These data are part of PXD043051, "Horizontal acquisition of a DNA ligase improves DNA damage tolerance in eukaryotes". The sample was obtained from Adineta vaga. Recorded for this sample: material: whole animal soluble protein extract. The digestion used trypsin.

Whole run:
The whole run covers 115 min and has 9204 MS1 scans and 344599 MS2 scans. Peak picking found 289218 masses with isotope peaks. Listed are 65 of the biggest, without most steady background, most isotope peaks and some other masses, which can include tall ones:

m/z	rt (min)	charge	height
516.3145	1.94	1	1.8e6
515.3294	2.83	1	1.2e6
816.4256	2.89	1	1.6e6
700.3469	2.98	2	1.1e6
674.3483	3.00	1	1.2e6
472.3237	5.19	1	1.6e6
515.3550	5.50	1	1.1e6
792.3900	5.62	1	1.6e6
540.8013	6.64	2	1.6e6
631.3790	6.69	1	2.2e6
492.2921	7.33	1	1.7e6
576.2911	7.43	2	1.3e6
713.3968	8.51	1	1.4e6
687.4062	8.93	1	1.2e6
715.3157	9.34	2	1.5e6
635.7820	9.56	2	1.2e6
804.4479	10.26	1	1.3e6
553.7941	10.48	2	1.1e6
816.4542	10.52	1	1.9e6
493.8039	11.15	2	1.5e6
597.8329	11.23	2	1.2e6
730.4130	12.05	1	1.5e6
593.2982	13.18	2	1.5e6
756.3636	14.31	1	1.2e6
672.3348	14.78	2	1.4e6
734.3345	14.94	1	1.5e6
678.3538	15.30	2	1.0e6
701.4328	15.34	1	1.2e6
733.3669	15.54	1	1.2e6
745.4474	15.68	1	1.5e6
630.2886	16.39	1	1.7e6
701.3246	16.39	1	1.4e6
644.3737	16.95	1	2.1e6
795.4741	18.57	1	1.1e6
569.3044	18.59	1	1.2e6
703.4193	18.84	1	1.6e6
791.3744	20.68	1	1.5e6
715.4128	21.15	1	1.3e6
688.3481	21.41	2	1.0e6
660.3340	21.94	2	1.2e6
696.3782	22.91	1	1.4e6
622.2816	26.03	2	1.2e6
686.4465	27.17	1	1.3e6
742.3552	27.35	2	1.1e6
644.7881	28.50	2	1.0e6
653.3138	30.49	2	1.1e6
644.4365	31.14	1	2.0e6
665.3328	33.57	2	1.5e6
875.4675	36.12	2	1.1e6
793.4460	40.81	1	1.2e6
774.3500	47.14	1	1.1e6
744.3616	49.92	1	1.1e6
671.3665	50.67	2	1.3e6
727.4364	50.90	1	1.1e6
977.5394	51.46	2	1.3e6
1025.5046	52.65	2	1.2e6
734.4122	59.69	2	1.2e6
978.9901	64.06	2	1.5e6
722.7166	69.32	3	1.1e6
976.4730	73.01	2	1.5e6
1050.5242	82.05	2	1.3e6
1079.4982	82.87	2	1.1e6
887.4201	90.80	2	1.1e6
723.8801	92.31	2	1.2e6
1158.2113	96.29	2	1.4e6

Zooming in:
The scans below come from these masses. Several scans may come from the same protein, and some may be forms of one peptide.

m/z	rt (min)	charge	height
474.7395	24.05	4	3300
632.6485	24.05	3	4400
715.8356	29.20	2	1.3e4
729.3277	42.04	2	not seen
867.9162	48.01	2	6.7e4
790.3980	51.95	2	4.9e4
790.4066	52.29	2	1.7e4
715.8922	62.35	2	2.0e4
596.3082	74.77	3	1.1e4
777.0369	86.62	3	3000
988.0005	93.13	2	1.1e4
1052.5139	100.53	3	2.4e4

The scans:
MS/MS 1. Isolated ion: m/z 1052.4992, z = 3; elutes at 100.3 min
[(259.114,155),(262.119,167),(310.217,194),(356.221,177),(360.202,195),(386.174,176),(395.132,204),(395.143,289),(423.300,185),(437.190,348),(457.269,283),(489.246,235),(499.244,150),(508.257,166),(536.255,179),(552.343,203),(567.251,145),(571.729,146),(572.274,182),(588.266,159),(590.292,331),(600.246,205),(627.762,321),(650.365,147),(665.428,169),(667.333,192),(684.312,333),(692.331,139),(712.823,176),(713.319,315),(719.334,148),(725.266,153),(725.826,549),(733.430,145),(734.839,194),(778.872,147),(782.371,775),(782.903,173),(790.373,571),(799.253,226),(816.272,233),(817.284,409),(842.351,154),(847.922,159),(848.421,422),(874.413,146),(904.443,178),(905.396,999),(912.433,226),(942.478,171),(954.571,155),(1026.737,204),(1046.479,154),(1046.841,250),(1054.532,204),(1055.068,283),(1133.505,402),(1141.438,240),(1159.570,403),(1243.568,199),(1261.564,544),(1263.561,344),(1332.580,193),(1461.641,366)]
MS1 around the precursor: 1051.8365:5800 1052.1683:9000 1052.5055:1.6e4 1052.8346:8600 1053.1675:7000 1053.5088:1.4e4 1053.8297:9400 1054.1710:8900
Rank 1: AC[Carbamidomethyl]YFC[Carbamidomethyl]NPDIILTLLEAGADIDAETEQGR (confidence 90%)
From: Uncharacterized protein (BJG266_LOCUS49693, A0A816A3S5, Adineta steineri)
Ions assigned:
[(259.114,155) (n/a),(262.119,167) (n/a),(310.217,194) (n/a),(356.221,177) (n/a),(360.202,195) (y3),(386.174,176) (n/a),(395.132,204) (n/a),(395.143,289) (b3),(423.300,185) (n/a),(437.190,348) (n/a),(457.269,283) (n/a),(489.246,235) (y4),(499.244,150) (n/a),(508.257,166) (n/a),(536.255,179) (n/a),(552.343,203) (internal PDIIL),(567.251,145) (y10++),(571.729,146) (n/a),(572.274,182) (y5-H2O),(588.266,159) (n/a),(590.292,331) (y5),(600.246,205) (n/a),(627.762,321) (n/a),(650.365,147) (n/a),(665.428,169) (n/a),(667.333,192) (n/a),(684.312,333) (n/a),(692.331,139) (n/a),(712.823,176) (n/a),(713.319,315) (n/a),(719.334,148) (y6),(725.266,153) (n/a),(725.826,549) (n/a),(733.430,145) (n/a),(734.839,194) (n/a),(778.872,147) (y15-H2O++),(782.371,775) (n/a),(782.903,173) (n/a),(790.373,571) (y7),(799.253,226) (b6-NH3),(816.272,233) (b6),(817.284,409) (n/a),(842.351,154) (n/a),(847.922,159) (n/a),(848.421,422) (n/a),(874.413,146) (n/a),(904.443,178) (n/a),(905.396,999) (y8),(912.433,226) (n/a),(942.478,171) (y18-H2O++),(954.571,155) (n/a),(1026.737,204) (n/a),(1046.479,154) (precursor-H2O+++),(1046.841,250) (n/a),(1054.532,204) (n/a),(1055.068,283) (n/a),(1133.505,402) (y10),(1141.438,240) (b9),(1159.570,403) (n/a),(1243.568,199) (y12-H2O),(1261.564,544) (y12),(1263.561,344) (n/a),(1332.580,193) (y13),(1461.641,366) (y14)]

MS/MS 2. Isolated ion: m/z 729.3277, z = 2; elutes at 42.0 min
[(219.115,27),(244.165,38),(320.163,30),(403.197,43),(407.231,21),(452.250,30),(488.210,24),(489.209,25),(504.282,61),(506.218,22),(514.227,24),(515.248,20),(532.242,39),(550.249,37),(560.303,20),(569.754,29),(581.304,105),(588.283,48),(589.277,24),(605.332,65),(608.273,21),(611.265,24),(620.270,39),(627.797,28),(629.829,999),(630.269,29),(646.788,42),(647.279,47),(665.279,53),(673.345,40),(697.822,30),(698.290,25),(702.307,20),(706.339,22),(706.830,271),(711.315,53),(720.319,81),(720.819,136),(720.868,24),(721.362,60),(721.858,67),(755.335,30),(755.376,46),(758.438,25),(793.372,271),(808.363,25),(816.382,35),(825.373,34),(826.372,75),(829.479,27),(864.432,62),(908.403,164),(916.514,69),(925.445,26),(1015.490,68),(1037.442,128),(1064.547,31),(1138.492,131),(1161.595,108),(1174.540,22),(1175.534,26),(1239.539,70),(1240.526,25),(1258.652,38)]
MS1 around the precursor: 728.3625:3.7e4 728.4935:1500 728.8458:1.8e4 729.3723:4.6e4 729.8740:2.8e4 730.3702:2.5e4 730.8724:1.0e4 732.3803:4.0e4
Rank 1: FATTEDPEDFASK (confidence 99%)
From: SPEF2 C-terminal domain-containing protein (EDS130_LOCUS31912, A0A815FIM2, Adineta ricciae)
Ions assigned:
[(219.115,27) (b2),(244.165,38) (n/a),(320.163,30) (b3),(403.197,43) (b4-H2O),(407.231,21) (n/a),(452.250,30) (y4),(488.210,24) (n/a),(489.209,25) (n/a),(504.282,61) (n/a),(506.218,22) (n/a),(514.227,24) (n/a),(515.248,20) (n/a),(532.242,39) (b5-H2O),(550.249,37) (b5),(560.303,20) (n/a),(569.754,29) (y10++),(581.304,105) (n/a),(588.283,48) (n/a),(589.277,24) (n/a),(605.332,65) (n/a),(608.273,21) (n/a),(611.265,24) (y11-H2O++),(620.270,39) (y11++),(627.797,28) (n/a),(629.829,999) (n/a),(630.269,29) (n/a),(646.788,42) (y12-H2O++),(647.279,47) (n/a),(665.279,53) (b6),(673.345,40) (n/a),(697.822,30) (n/a),(698.290,25) (n/a),(702.307,20) (n/a),(706.339,22) (n/a),(706.830,271) (n/a),(711.315,53) (n/a),(720.319,81) (precursor-H2O++),(720.819,136) (precursor-NH3++),(720.868,24) (n/a),(721.362,60) (n/a),(721.858,67) (n/a),(755.335,30) (n/a),(755.376,46) (n/a),(758.438,25) (n/a),(793.372,271) (y7),(808.363,25) (n/a),(816.382,35) (n/a),(825.373,34) (n/a),(826.372,75) (n/a),(829.479,27) (n/a),(864.432,62) (n/a),(908.403,164) (y8),(916.514,69) (n/a),(925.445,26) (n/a),(1015.490,68) (n/a),(1037.442,128) (y9),(1064.547,31) (n/a),(1138.492,131) (y10),(1161.595,108) (n/a),(1174.540,22) (n/a),(1175.534,26) (n/a),(1239.539,70) (y11),(1240.526,25) (n/a),(1258.652,38) (n/a)]

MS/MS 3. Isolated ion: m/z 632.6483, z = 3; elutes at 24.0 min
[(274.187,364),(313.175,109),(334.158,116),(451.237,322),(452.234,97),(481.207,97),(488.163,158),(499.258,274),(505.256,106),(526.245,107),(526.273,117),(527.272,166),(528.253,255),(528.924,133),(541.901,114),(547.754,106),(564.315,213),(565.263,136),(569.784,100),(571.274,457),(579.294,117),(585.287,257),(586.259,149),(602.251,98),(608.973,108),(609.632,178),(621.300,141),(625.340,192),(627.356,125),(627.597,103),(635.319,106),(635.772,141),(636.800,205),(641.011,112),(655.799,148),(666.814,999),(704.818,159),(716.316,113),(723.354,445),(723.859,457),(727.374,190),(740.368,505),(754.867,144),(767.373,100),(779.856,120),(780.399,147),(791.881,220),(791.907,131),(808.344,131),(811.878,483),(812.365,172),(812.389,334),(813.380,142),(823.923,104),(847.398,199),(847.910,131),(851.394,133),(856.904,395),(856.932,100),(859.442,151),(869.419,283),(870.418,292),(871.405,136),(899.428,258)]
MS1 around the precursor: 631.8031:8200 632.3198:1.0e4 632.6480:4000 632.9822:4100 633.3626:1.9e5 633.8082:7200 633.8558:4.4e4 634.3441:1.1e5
Rank 1: AIEHLYGDKEDVHDVR (confidence 99%)
From: 39S ribosomal protein L28, mitochondrial (EDS130_LOCUS21544, A0A814XQM1, Adineta ricciae)
Ions assigned:
[(274.187,364) (y2),(313.175,109) (y5++),(334.158,116) (n/a),(451.237,322) (b4),(452.234,97) (n/a),(481.207,97) (internal EDVH),(488.163,158) (n/a),(499.258,274) (y8++),(505.256,106) (b9-H2O++),(526.245,107) (n/a),(526.273,117) (y4),(527.272,166) (n/a),(528.253,255) (n/a),(528.924,133) (n/a),(541.901,114) (n/a),(547.754,106) (n/a),(564.315,213) (b5),(565.263,136) (n/a),(569.784,100) (b10-H2O++),(571.274,457) (y14+++),(579.294,117) (n/a),(585.287,257) (y10++),(586.259,149) (n/a),(602.251,98) (n/a),(608.973,108) (y15+++),(609.632,178) (n/a),(621.300,141) (n/a),(625.340,192) (y5),(627.356,125) (n/a),(627.597,103) (n/a),(635.319,106) (n/a),(635.772,141) (n/a),(636.800,205) (n/a),(641.011,112) (n/a),(655.799,148) (n/a),(666.814,999) (y11++),(704.818,159) (n/a),(716.316,113) (n/a),(723.354,445) (y12++),(723.859,457) (y12++ isotope),(727.374,190) (b6),(740.368,505) (y6),(754.867,144) (n/a),(767.373,100) (n/a),(779.856,120) (n/a),(780.399,147) (n/a),(791.881,220) (y13++),(791.907,131) (n/a),(808.344,131) (n/a),(811.878,483) (b14++),(812.365,172) (n/a),(812.389,334) (n/a),(813.380,142) (n/a),(823.923,104) (n/a),(847.398,199) (y14-H2O++),(847.910,131) (n/a),(851.394,133) (y7-H2O),(856.904,395) (n/a),(856.932,100) (n/a),(859.442,151) (n/a),(869.419,283) (y7),(870.418,292) (y7 isotope),(871.405,136) (n/a),(899.428,258) (b8)]

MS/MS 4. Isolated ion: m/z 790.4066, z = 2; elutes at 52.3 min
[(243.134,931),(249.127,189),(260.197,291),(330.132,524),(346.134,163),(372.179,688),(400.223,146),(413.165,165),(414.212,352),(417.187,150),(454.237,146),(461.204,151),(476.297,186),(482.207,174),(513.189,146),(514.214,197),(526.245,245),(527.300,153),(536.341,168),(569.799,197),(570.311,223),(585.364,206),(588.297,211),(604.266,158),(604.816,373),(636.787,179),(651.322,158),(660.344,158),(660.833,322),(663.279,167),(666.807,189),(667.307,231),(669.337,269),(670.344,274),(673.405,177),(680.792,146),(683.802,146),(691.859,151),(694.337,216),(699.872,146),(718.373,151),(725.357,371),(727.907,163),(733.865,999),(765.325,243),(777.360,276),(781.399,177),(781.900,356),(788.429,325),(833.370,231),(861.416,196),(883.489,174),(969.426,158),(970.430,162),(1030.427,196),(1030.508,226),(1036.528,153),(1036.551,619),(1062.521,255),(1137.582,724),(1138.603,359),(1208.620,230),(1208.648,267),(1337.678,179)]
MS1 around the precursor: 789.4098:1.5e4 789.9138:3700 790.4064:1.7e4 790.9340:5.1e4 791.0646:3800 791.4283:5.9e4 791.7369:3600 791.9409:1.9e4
Rank 1: IEEATTFDHYILK (confidence 99%)
From: 39S ribosomal protein L28, mitochondrial (EDS130_LOCUS21544, A0A814XQM1, Adineta ricciae)
Ions assigned:
[(243.134,931) (b2),(249.127,189) (n/a),(260.197,291) (y2),(330.132,524) (internal EEA),(346.134,163) (n/a),(372.179,688) (b3),(400.223,146) (n/a),(413.165,165) (n/a),(414.212,352) (internal HYI),(417.187,150) (n/a),(454.237,146) (n/a),(461.204,151) (n/a),(476.297,186) (n/a),(482.207,174) (n/a),(513.189,146) (n/a),(514.214,197) (n/a),(526.245,245) (b5-H2O),(527.300,153) (internal HYIL),(536.341,168) (y4),(569.799,197) (n/a),(570.311,223) (n/a),(585.364,206) (n/a),(588.297,211) (n/a),(604.266,158) (b10++),(604.816,373) (y10++),(636.787,179) (n/a),(651.322,158) (n/a),(660.344,158) (y11-H2O++),(660.833,322) (y11-NH3++),(663.279,167) (n/a),(666.807,189) (n/a),(667.307,231) (n/a),(669.337,269) (y11++),(670.344,274) (n/a),(673.405,177) (y5),(680.792,146) (n/a),(683.802,146) (n/a),(691.859,151) (n/a),(694.337,216) (n/a),(699.872,146) (n/a),(718.373,151) (n/a),(725.357,371) (y12-NH3++),(727.907,163) (n/a),(733.865,999) (y12++),(765.325,243) (n/a),(777.360,276) (n/a),(781.399,177) (precursor-H2O++),(781.900,356) (precursor-NH3++),(788.429,325) (y6),(833.370,231) (n/a),(861.416,196) (n/a),(883.489,174) (n/a),(969.426,158) (n/a),(970.430,162) (n/a),(1030.427,196) (n/a),(1030.508,226) (n/a),(1036.528,153) (n/a),(1036.551,619) (y8),(1062.521,255) (n/a),(1137.582,724) (y9),(1138.603,359) (n/a),(1208.620,230) (y10),(1208.648,267) (n/a),(1337.678,179) (y11)]

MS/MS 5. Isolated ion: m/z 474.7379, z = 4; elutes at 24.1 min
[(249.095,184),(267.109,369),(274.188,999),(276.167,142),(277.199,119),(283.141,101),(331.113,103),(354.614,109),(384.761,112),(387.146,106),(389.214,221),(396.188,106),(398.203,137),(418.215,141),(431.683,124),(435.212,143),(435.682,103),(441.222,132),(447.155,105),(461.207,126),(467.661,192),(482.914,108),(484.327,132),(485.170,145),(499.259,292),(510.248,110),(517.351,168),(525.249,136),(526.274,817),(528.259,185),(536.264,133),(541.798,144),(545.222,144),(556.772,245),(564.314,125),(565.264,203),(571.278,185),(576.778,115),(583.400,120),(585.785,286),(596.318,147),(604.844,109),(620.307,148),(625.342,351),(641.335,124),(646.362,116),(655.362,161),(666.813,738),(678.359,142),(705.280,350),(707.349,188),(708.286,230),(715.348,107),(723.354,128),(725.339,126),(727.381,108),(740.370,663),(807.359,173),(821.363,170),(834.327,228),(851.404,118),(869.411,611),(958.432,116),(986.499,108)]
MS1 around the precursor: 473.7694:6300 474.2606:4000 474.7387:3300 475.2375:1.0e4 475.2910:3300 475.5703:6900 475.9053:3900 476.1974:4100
The same neutral mass as scan 3, in a different charge state and at about the same time. Shared peaks include scan 3's y4, y5, y6, y7, y8++, y11++, y12++ and y14+++.
Rank 1: AIEHLYGDKEDVHDVR (confidence 99%)
From: 39S ribosomal protein L28, mitochondrial (EDS130_LOCUS21544, A0A814XQM1, Adineta ricciae)
Ions assigned:
[(249.095,184) (n/a),(267.109,369) (internal EH),(274.188,999) (y2),(276.167,142) (n/a),(277.199,119) (n/a),(283.141,101) (n/a),(331.113,103) (n/a),(354.614,109) (n/a),(384.761,112) (n/a),(387.146,106) (n/a),(389.214,221) (y3),(396.188,106) (n/a),(398.203,137) (n/a),(418.215,141) (n/a),(431.683,124) (n/a),(435.212,143) (y7++),(435.682,103) (n/a),(441.222,132) (n/a),(447.155,105) (n/a),(461.207,126) (n/a),(467.661,192) (n/a),(482.914,108) (n/a),(484.327,132) (n/a),(485.170,145) (n/a),(499.259,292) (y8++),(510.248,110) (n/a),(517.351,168) (n/a),(525.249,136) (n/a),(526.274,817) (y4),(528.259,185) (y13+++),(536.264,133) (n/a),(541.798,144) (n/a),(545.222,144) (n/a),(556.772,245) (y9++),(564.314,125) (b5),(565.264,203) (n/a),(571.278,185) (y14+++),(576.778,115) (n/a),(583.400,120) (n/a),(585.785,286) (n/a),(596.318,147) (n/a),(604.844,109) (n/a),(620.307,148) (n/a),(625.342,351) (y5),(641.335,124) (n/a),(646.362,116) (n/a),(655.362,161) (n/a),(666.813,738) (y11++),(678.359,142) (n/a),(705.280,350) (n/a),(707.349,188) (n/a),(708.286,230) (n/a),(715.348,107) (n/a),(723.354,128) (y12++),(725.339,126) (n/a),(727.381,108) (b6),(740.370,663) (y6),(807.359,173) (n/a),(821.363,170) (n/a),(834.327,228) (n/a),(851.404,118) (y7-H2O),(869.411,611) (y7),(958.432,116) (n/a),(986.499,108) (n/a)]

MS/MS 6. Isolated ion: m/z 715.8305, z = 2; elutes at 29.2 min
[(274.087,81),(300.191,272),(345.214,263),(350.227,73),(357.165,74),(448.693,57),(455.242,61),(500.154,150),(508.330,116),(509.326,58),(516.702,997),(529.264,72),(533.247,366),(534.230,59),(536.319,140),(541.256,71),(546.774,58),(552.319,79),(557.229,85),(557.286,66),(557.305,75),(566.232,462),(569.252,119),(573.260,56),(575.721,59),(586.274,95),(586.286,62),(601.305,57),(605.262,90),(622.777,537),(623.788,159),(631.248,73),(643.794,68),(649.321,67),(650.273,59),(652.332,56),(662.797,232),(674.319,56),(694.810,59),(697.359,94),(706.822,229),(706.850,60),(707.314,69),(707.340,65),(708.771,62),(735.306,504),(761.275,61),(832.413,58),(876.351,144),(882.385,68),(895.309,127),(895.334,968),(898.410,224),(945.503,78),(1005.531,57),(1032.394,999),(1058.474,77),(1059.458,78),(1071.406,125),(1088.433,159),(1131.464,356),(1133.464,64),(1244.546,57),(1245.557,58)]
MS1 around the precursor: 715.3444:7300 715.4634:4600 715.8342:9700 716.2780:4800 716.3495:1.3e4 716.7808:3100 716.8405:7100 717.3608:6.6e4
Rank 1: SVLVHC[Carbamidomethyl]SDGWDR (confidence 99%)
From: Phosphatidylinositol-3,5-bisphosphate 3-phosphatase (EDS130_LOCUS1254, A0A813N9W1, Adineta ricciae)
Ions assigned:
[(274.087,81) (n/a),(300.191,272) (b3),(345.214,263) (n/a),(350.227,73) (n/a),(357.165,74) (n/a),(448.693,57) (n/a),(455.242,61) (n/a),(500.154,150) (internal HC[Carbamidomethyl]SD),(508.330,116) (n/a),(509.326,58) (n/a),(516.702,997) (y8++),(529.264,72) (n/a),(533.247,366) (y4),(534.230,59) (n/a),(536.319,140) (b5),(541.256,71) (n/a),(546.774,58) (n/a),(552.319,79) (n/a),(557.229,85) (y9-H2O++),(557.286,66) (n/a),(557.305,75) (n/a),(566.232,462) (y9++),(569.252,119) (n/a),(573.260,56) (n/a),(575.721,59) (n/a),(586.274,95) (n/a),(586.286,62) (n/a),(601.305,57) (n/a),(605.262,90) (n/a),(622.777,537) (y10++),(623.788,159) (n/a),(631.248,73) (y5-NH3),(643.794,68) (n/a),(649.321,67) (n/a),(650.273,59) (n/a),(652.332,56) (n/a),(662.797,232) (n/a),(674.319,56) (n/a),(694.810,59) (n/a),(697.359,94) (n/a),(706.822,229) (precursor-H2O++),(706.850,60) (n/a),(707.314,69) (precursor-NH3++),(707.340,65) (n/a),(708.771,62) (n/a),(735.306,504) (y6),(761.275,61) (n/a),(832.413,58) (n/a),(876.351,144) (n/a),(882.385,68) (n/a),(895.309,127) (n/a),(895.334,968) (y7),(898.410,224) (b8),(945.503,78) (n/a),(1005.531,57) (n/a),(1032.394,999) (y8),(1058.474,77) (n/a),(1059.458,78) (n/a),(1071.406,125) (n/a),(1088.433,159) (n/a),(1131.464,356) (y9),(1133.464,64) (n/a),(1244.546,57) (y10),(1245.557,58) (y10 isotope)]

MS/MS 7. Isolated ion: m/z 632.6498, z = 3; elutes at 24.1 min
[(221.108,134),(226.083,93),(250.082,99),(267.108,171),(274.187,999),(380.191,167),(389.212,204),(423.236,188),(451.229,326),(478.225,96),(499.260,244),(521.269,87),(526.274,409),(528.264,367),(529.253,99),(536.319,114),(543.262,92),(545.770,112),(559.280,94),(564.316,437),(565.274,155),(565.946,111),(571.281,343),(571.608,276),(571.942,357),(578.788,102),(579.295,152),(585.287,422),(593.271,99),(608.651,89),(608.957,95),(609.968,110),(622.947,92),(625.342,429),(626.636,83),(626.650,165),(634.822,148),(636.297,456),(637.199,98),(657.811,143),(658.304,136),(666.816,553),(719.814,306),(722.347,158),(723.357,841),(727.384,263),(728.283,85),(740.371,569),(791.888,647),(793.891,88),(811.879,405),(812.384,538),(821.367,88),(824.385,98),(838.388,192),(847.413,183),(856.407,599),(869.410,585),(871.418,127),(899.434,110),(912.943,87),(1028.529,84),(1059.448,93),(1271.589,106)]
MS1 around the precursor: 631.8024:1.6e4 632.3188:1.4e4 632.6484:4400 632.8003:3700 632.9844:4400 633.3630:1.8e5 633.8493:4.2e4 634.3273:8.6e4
Same precursor as scan 3 and at about the same time. Recurring here: that scan's y5, y6, y7, y8++, y10++, y11++, y12++ and y13++.
Rank 1: AIEHLYGDKEDVHDVR (confidence 99%)
From: 39S ribosomal protein L28, mitochondrial (EDS130_LOCUS21544, A0A814XQM1, Adineta ricciae)
Ions assigned:
[(221.108,134) (n/a),(226.083,93) (n/a),(250.082,99) (n/a),(267.108,171) (internal EH),(274.187,999) (y2),(380.191,167) (internal IEH),(389.212,204) (y3),(423.236,188) (a4),(451.229,326) (b4),(478.225,96) (n/a),(499.260,244) (y8++),(521.269,87) (n/a),(526.274,409) (y4),(528.264,367) (y13+++),(529.253,99) (n/a),(536.319,114) (a5),(543.262,92) (internal EHLY),(545.770,112) (n/a),(559.280,94) (n/a),(564.316,437) (b5),(565.274,155) (n/a),(565.946,111) (n/a),(571.281,343) (n/a),(571.608,276) (n/a),(571.942,357) (n/a),(578.788,102) (b10++),(579.295,152) (n/a),(585.287,422) (y10++),(593.271,99) (n/a),(608.651,89) (n/a),(608.957,95) (n/a),(609.968,110) (n/a),(622.947,92) (n/a),(625.342,429) (y5),(626.636,83) (precursor-H2O+++),(626.650,165) (n/a),(634.822,148) (n/a),(636.297,456) (b11++),(637.199,98) (n/a),(657.811,143) (y11-H2O++),(658.304,136) (y11-NH3++),(666.816,553) (y11++),(719.814,306) (n/a),(722.347,158) (y6-H2O),(723.357,841) (y12++),(727.384,263) (b6),(728.283,85) (n/a),(740.371,569) (y6),(791.888,647) (y13++),(793.891,88) (n/a),(811.879,405) (b14++),(812.384,538) (b14++ isotope),(821.367,88) (n/a),(824.385,98) (n/a),(838.388,192) (n/a),(847.413,183) (y14-H2O++),(856.407,599) (y14++),(869.410,585) (y7),(871.418,127) (n/a),(899.434,110) (b8),(912.943,87) (y15++),(1028.529,84) (n/a),(1059.448,93) (n/a),(1271.589,106) (b11)]

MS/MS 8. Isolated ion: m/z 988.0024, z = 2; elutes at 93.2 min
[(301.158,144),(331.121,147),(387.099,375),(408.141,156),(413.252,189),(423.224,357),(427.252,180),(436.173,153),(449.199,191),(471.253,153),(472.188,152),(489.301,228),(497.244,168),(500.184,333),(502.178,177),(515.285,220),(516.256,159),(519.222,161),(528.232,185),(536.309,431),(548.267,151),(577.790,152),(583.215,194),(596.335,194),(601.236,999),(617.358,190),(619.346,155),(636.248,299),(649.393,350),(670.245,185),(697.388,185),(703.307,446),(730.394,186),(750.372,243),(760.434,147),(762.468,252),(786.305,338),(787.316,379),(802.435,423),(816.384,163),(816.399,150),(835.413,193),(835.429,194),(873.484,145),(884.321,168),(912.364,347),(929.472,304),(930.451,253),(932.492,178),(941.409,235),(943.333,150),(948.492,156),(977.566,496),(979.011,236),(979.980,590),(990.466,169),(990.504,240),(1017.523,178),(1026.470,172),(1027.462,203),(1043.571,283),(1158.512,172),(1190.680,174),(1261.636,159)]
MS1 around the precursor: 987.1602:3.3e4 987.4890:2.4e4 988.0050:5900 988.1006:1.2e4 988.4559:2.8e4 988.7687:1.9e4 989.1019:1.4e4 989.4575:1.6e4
Rank 1: TAQLTSLSMLILDSYYR (confidence 45%)
From: Phosphatidylinositol-3,5-bisphosphate 3-phosphatase (EDS130_LOCUS1254, A0A813N9W1, Adineta ricciae), if the peptide is right
Ions assigned:
[(301.158,144) (n/a),(331.121,147) (n/a),(387.099,375) (n/a),(408.141,156) (n/a),(413.252,189) (n/a),(423.224,357) (n/a),(427.252,180) (n/a),(436.173,153) (n/a),(449.199,191) (n/a),(471.253,153) (n/a),(472.188,152) (n/a),(489.301,228) (n/a),(497.244,168) (n/a),(500.184,333) (n/a),(502.178,177) (n/a),(515.285,220) (b5),(516.256,159) (n/a),(519.222,161) (n/a),(528.232,185) (n/a),(536.309,431) (n/a),(548.267,151) (n/a),(577.790,152) (n/a),(583.215,194) (n/a),(596.335,194) (n/a),(601.236,999) (n/a),(617.358,190) (n/a),(619.346,155) (n/a),(636.248,299) (n/a),(649.393,350) (n/a),(670.245,185) (n/a),(697.388,185) (b7-H2O),(703.307,446) (y5),(730.394,186) (n/a),(750.372,243) (n/a),(760.434,147) (n/a),(762.468,252) (n/a),(786.305,338) (n/a),(787.316,379) (n/a),(802.435,423) (b8),(816.384,163) (y6),(816.399,150) (n/a),(835.413,193) (n/a),(835.429,194) (n/a),(873.484,145) (n/a),(884.321,168) (n/a),(912.364,347) (n/a),(929.472,304) (y7),(930.451,253) (n/a),(932.492,178) (n/a),(941.409,235) (n/a),(943.333,150) (n/a),(948.492,156) (n/a),(977.566,496) (n/a),(979.011,236) (precursor-H2O++),(979.980,590) (n/a),(990.466,169) (n/a),(990.504,240) (n/a),(1017.523,178) (n/a),(1026.470,172) (n/a),(1027.462,203) (n/a),(1043.571,283) (n/a),(1158.512,172) (n/a),(1190.680,174) (n/a),(1261.636,159) (n/a)]

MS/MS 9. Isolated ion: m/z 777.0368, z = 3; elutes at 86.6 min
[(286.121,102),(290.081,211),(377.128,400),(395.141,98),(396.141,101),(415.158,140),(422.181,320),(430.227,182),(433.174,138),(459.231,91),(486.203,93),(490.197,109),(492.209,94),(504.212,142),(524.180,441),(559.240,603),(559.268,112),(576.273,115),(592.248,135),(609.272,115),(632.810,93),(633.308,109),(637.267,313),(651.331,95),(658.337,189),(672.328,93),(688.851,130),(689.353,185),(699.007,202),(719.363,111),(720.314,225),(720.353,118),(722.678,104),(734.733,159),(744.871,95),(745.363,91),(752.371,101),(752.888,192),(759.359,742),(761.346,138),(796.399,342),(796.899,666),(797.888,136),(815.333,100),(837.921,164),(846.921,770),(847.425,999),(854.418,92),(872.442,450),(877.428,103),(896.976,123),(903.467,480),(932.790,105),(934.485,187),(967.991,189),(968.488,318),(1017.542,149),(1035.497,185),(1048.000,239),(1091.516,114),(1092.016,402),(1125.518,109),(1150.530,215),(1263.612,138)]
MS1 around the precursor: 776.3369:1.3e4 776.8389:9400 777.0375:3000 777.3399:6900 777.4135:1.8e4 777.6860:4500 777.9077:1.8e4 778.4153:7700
Rank 1: FSC[Carbamidomethyl]EITSQVLEYLSLHSC[Carbamidomethyl]R (confidence 98%)
From: ATP-grasp domain-containing protein (EDS130_LOCUS7301, A0A813WAW0, Adineta ricciae)
Ions assigned:
[(286.121,102) (n/a),(290.081,211) (internal C[Carbamidomethyl]E),(377.128,400) (b3-H2O),(395.141,98) (b3),(396.141,101) (n/a),(415.158,140) (n/a),(422.181,320) (y3),(430.227,182) (internal ITSQ),(433.174,138) (n/a),(459.231,91) (n/a),(486.203,93) (n/a),(490.197,109) (internal SC[Carbamidomethyl]EI),(492.209,94) (n/a),(504.212,142) (internal C[Carbamidomethyl]EIT),(524.180,441) (b4),(559.240,603) (y4),(559.268,112) (n/a),(576.273,115) (n/a),(592.248,135) (n/a),(609.272,115) (a5),(632.810,93) (n/a),(633.308,109) (n/a),(637.267,313) (b5),(651.331,95) (n/a),(658.337,189) (n/a),(672.328,93) (y5),(688.851,130) (y11++),(689.353,185) (y11++ isotope),(699.007,202) (y17+++),(719.363,111) (n/a),(720.314,225) (b6-H2O),(720.353,118) (n/a),(722.678,104) (n/a),(734.733,159) (n/a),(744.871,95) (n/a),(745.363,91) (n/a),(752.371,101) (n/a),(752.888,192) (y12++),(759.359,742) (y6),(761.346,138) (n/a),(796.399,342) (y13++),(796.899,666) (n/a),(797.888,136) (n/a),(815.333,100) (n/a),(837.921,164) (y14-H2O++),(846.921,770) (y14++),(847.425,999) (y14++ isotope),(854.418,92) (y7-H2O),(872.442,450) (y7),(877.428,103) (n/a),(896.976,123) (n/a),(903.467,480) (y15++),(932.790,105) (n/a),(934.485,187) (n/a),(967.991,189) (y16++),(968.488,318) (y16++ isotope),(1017.542,149) (n/a),(1035.497,185) (y8),(1048.000,239) (y17++),(1091.516,114) (y18++),(1092.016,402) (n/a),(1125.518,109) (n/a),(1150.530,215) (n/a),(1263.612,138) (n/a)]

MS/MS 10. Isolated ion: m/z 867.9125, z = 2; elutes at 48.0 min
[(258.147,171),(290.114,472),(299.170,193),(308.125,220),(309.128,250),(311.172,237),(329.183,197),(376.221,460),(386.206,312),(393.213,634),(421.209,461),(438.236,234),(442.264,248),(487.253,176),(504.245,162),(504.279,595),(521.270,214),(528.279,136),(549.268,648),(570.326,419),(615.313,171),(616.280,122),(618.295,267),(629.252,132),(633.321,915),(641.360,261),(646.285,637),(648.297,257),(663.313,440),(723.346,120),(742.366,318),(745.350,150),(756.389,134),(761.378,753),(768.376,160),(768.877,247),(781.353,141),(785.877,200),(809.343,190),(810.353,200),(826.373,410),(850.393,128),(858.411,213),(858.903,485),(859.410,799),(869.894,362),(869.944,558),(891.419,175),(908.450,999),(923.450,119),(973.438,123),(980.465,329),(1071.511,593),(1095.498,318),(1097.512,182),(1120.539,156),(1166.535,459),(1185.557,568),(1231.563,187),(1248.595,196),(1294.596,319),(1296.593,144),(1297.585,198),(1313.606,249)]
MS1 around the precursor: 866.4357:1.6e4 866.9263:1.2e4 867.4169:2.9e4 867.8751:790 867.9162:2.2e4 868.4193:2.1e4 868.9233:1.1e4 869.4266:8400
Rank 1: YSGLENYFQEQTQK (confidence 90%)
From: Uncharacterized protein (JYZ213_LOCUS18393, A0A819CYA4, Adineta steineri)
Ions assigned:
[(258.147,171) (y2-NH3),(290.114,472) (b3-H2O),(299.170,193) (n/a),(308.125,220) (b3),(309.128,250) (n/a),(311.172,237) (n/a),(329.183,197) (n/a),(376.221,460) (y3),(386.206,312) (n/a),(393.213,634) (a4),(421.209,461) (b4),(438.236,234) (n/a),(442.264,248) (n/a),(487.253,176) (y4-NH3),(504.245,162) (n/a),(504.279,595) (y4),(521.270,214) (n/a),(528.279,136) (n/a),(549.268,648) (n/a),(570.326,419) (n/a),(615.313,171) (y5-H2O),(616.280,122) (n/a),(618.295,267) (n/a),(629.252,132) (n/a),(633.321,915) (y5),(641.360,261) (n/a),(646.285,637) (b6-H2O),(648.297,257) (n/a),(663.313,440) (n/a),(723.346,120) (n/a),(742.366,318) (n/a),(745.350,150) (n/a),(756.389,134) (n/a),(761.378,753) (y6),(768.376,160) (n/a),(768.877,247) (n/a),(781.353,141) (n/a),(785.877,200) (n/a),(809.343,190) (b7-H2O),(810.353,200) (n/a),(826.373,410) (n/a),(850.393,128) (n/a),(858.411,213) (n/a),(858.903,485) (precursor-H2O++),(859.410,799) (precursor-H2O++ isotope),(869.894,362) (n/a),(869.944,558) (n/a),(891.419,175) (y7-NH3),(908.450,999) (y7),(923.450,119) (n/a),(973.438,123) (n/a),(980.465,329) (n/a),(1071.511,593) (y8),(1095.498,318) (n/a),(1097.512,182) (n/a),(1120.539,156) (n/a),(1166.535,459) (n/a),(1185.557,568) (y9),(1231.563,187) (n/a),(1248.595,196) (n/a),(1294.596,319) (n/a),(1296.593,144) (y10-H2O),(1297.585,198) (y10-H2O isotope),(1313.606,249) (n/a)]

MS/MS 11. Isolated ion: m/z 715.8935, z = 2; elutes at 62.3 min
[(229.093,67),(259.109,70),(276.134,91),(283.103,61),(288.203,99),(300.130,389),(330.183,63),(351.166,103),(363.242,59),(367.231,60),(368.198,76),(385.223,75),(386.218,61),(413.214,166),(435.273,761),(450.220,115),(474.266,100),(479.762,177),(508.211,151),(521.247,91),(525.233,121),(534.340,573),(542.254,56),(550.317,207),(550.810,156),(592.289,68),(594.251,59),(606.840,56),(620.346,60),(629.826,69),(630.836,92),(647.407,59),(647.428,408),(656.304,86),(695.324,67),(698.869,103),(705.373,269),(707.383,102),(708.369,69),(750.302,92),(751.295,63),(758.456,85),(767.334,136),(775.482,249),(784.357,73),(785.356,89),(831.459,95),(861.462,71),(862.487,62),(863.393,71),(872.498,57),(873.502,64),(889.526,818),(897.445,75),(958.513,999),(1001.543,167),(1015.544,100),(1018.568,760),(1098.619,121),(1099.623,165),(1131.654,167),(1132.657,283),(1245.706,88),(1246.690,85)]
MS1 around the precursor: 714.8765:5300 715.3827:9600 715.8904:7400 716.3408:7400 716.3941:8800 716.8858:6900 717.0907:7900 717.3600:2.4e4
Rank 1: ANNLENQIVFIR (confidence 99%)
From: Uncharacterized protein (JYZ213_LOCUS18393, A0A819CYA4, Adineta steineri)
Ions assigned:
[(229.093,67) (internal NN),(259.109,70) (n/a),(276.134,91) (n/a),(283.103,61) (b3-NH3),(288.203,99) (y2),(300.130,389) (b3),(330.183,63) (n/a),(351.166,103) (n/a),(363.242,59) (n/a),(367.231,60) (n/a),(368.198,76) (n/a),(385.223,75) (n/a),(386.218,61) (n/a),(413.214,166) (b4),(435.273,761) (y3),(450.220,115) (n/a),(474.266,100) (n/a),(479.762,177) (n/a),(508.211,151) (n/a),(521.247,91) (n/a),(525.233,121) (b5-NH3),(534.340,573) (y4),(542.254,56) (b5),(550.317,207) (n/a),(550.810,156) (n/a),(592.289,68) (n/a),(594.251,59) (n/a),(606.840,56) (n/a),(620.346,60) (n/a),(629.826,69) (n/a),(630.836,92) (n/a),(647.407,59) (n/a),(647.428,408) (y5),(656.304,86) (b6),(695.324,67) (n/a),(698.869,103) (n/a),(705.373,269) (n/a),(707.383,102) (precursor-NH3++),(708.369,69) (n/a),(750.302,92) (n/a),(751.295,63) (n/a),(758.456,85) (y6-NH3),(767.334,136) (b7-NH3),(775.482,249) (y6),(784.357,73) (b7),(785.356,89) (n/a),(831.459,95) (n/a),(861.462,71) (n/a),(862.487,62) (n/a),(863.393,71) (n/a),(872.498,57) (y7-NH3),(873.502,64) (n/a),(889.526,818) (y7),(897.445,75) (b8),(958.513,999) (n/a),(1001.543,167) (y8-NH3),(1015.544,100) (n/a),(1018.568,760) (y8),(1098.619,121) (n/a),(1099.623,165) (n/a),(1131.654,167) (y9),(1132.657,283) (n/a),(1245.706,88) (y10),(1246.690,85) (n/a)]

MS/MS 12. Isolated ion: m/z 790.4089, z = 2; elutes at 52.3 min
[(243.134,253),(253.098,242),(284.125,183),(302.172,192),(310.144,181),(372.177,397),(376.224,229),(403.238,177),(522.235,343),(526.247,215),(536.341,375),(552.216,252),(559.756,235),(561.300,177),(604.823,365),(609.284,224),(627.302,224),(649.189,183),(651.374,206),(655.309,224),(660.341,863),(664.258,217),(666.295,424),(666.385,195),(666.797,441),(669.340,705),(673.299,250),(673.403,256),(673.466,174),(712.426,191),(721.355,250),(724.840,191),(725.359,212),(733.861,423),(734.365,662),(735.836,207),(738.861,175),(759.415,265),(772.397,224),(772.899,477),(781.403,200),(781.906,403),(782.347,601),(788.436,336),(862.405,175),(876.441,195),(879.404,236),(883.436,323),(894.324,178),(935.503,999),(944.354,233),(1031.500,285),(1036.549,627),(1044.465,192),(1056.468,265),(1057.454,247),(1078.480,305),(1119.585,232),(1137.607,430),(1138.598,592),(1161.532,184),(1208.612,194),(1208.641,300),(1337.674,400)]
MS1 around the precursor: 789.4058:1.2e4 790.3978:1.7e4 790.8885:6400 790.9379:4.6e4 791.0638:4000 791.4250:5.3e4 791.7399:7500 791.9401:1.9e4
The same precursor as scan 4 and at about the same time. The peaks in common include that scan's y6, y8, y9, y10, y10++, y11, y11++ and y12++.
Rank 1: IEEATTFDHYILK (confidence 99%)
From: 39S ribosomal protein L28, mitochondrial (EDS130_LOCUS21544, A0A814XQM1, Adineta ricciae)
Ions assigned:
[(243.134,253) (b2),(253.098,242) (n/a),(284.125,183) (n/a),(302.172,192) (n/a),(310.144,181) (n/a),(372.177,397) (b3),(376.224,229) (n/a),(403.238,177) (n/a),(522.235,343) (n/a),(526.247,215) (b5-H2O),(536.341,375) (y4),(552.216,252) (n/a),(559.756,235) (n/a),(561.300,177) (n/a),(604.823,365) (y10++),(609.284,224) (n/a),(627.302,224) (b6-H2O),(649.189,183) (n/a),(651.374,206) (n/a),(655.309,224) (n/a),(660.341,863) (y11-H2O++),(664.258,217) (n/a),(666.295,424) (n/a),(666.385,195) (n/a),(666.797,441) (n/a),(669.340,705) (y11++),(673.299,250) (n/a),(673.403,256) (y5),(673.466,174) (n/a),(712.426,191) (n/a),(721.355,250) (n/a),(724.840,191) (n/a),(725.359,212) (y12-NH3++),(733.861,423) (y12++),(734.365,662) (y12++ isotope),(735.836,207) (n/a),(738.861,175) (n/a),(759.415,265) (n/a),(772.397,224) (n/a),(772.899,477) (n/a),(781.403,200) (precursor-H2O++),(781.906,403) (n/a),(782.347,601) (n/a),(788.436,336) (y6),(862.405,175) (n/a),(876.441,195) (n/a),(879.404,236) (n/a),(883.436,323) (n/a),(894.324,178) (n/a),(935.503,999) (y7),(944.354,233) (n/a),(1031.500,285) (n/a),(1036.549,627) (y8),(1044.465,192) (b9),(1056.468,265) (n/a),(1057.454,247) (n/a),(1078.480,305) (n/a),(1119.585,232) (y9-H2O),(1137.607,430) (y9),(1138.598,592) (n/a),(1161.532,184) (n/a),(1208.612,194) (n/a),(1208.641,300) (y10),(1337.674,400) (y11)]

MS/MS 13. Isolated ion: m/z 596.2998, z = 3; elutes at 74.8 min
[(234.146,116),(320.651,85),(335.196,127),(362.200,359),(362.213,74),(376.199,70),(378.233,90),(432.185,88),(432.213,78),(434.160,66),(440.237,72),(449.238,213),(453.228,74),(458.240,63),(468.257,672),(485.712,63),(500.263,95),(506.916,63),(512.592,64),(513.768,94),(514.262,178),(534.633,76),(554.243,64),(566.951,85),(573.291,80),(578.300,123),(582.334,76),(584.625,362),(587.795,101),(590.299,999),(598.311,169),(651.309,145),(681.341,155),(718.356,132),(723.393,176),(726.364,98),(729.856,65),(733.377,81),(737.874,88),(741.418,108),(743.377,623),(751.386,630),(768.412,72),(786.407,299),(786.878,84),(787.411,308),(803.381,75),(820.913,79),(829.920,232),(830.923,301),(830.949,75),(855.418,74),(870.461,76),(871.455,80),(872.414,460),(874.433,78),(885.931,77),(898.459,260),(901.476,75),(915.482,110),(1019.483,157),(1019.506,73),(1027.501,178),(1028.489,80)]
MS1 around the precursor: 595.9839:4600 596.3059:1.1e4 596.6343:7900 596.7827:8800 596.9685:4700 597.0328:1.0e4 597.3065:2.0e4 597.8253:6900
Rank 1: no reliable match

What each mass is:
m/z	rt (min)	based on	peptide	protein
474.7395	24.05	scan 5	AIEHLYGDKEDVHDVR	39S ribosomal protein L28, mitochondrial (A0A814XQM1)
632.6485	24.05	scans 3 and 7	AIEHLYGDKEDVHDVR	39S ribosomal protein L28, mitochondrial (A0A814XQM1)
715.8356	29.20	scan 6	SVLVHC[Carbamidomethyl]SDGWDR	Phosphatidylinositol-3,5-bisphosphate 3-phosphatase (A0A813N9W1)
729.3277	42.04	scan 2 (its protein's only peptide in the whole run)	FATTEDPEDFASK	SPEF2 C-terminal domain-containing protein (A0A815FIM2) (rests on one peptide)
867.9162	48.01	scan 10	YSGLENYFQEQTQK	Uncharacterized protein (A0A819CYA4)
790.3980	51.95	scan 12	IEEATTFDHYILK	39S ribosomal protein L28, mitochondrial (A0A814XQM1)
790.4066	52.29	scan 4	IEEATTFDHYILK	39S ribosomal protein L28, mitochondrial (A0A814XQM1)
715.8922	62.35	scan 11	ANNLENQIVFIR	Uncharacterized protein (A0A819CYA4)
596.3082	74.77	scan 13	unknown	-
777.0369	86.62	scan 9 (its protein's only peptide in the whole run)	FSC[Carbamidomethyl]EITSQVLEYLSLHSC[Carbamidomethyl]R	ATP-grasp domain-containing protein (A0A813WAW0) (rests on one peptide)
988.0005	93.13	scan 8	TAQLTSLSMLILDSYYR (only a guess)	Phosphatidylinositol-3,5-bisphosphate 3-phosphatase (A0A813N9W1), if the peptide is right
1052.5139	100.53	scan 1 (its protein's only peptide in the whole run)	AC[Carbamidomethyl]YFC[Carbamidomethyl]NPDIILTLLEAGADIDAETEQGR	Uncharacterized protein (A0A816A3S5) (rests on one peptide)

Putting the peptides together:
- Scans 3, 4, 5, 7 and 12: 2 peptides of 39S ribosomal protein L28, mitochondrial (EDS130_LOCUS21544, A0A814XQM1, Adineta ricciae). These scans cover residues 52-67 and 156-168 of its 298 residues.
- Scans 10 and 11: 2 peptides of Uncharacterized protein (JYZ213_LOCUS18393, A0A819CYA4, Adineta steineri). These scans cover residues 85-96 and 296-309 of its 459 residues.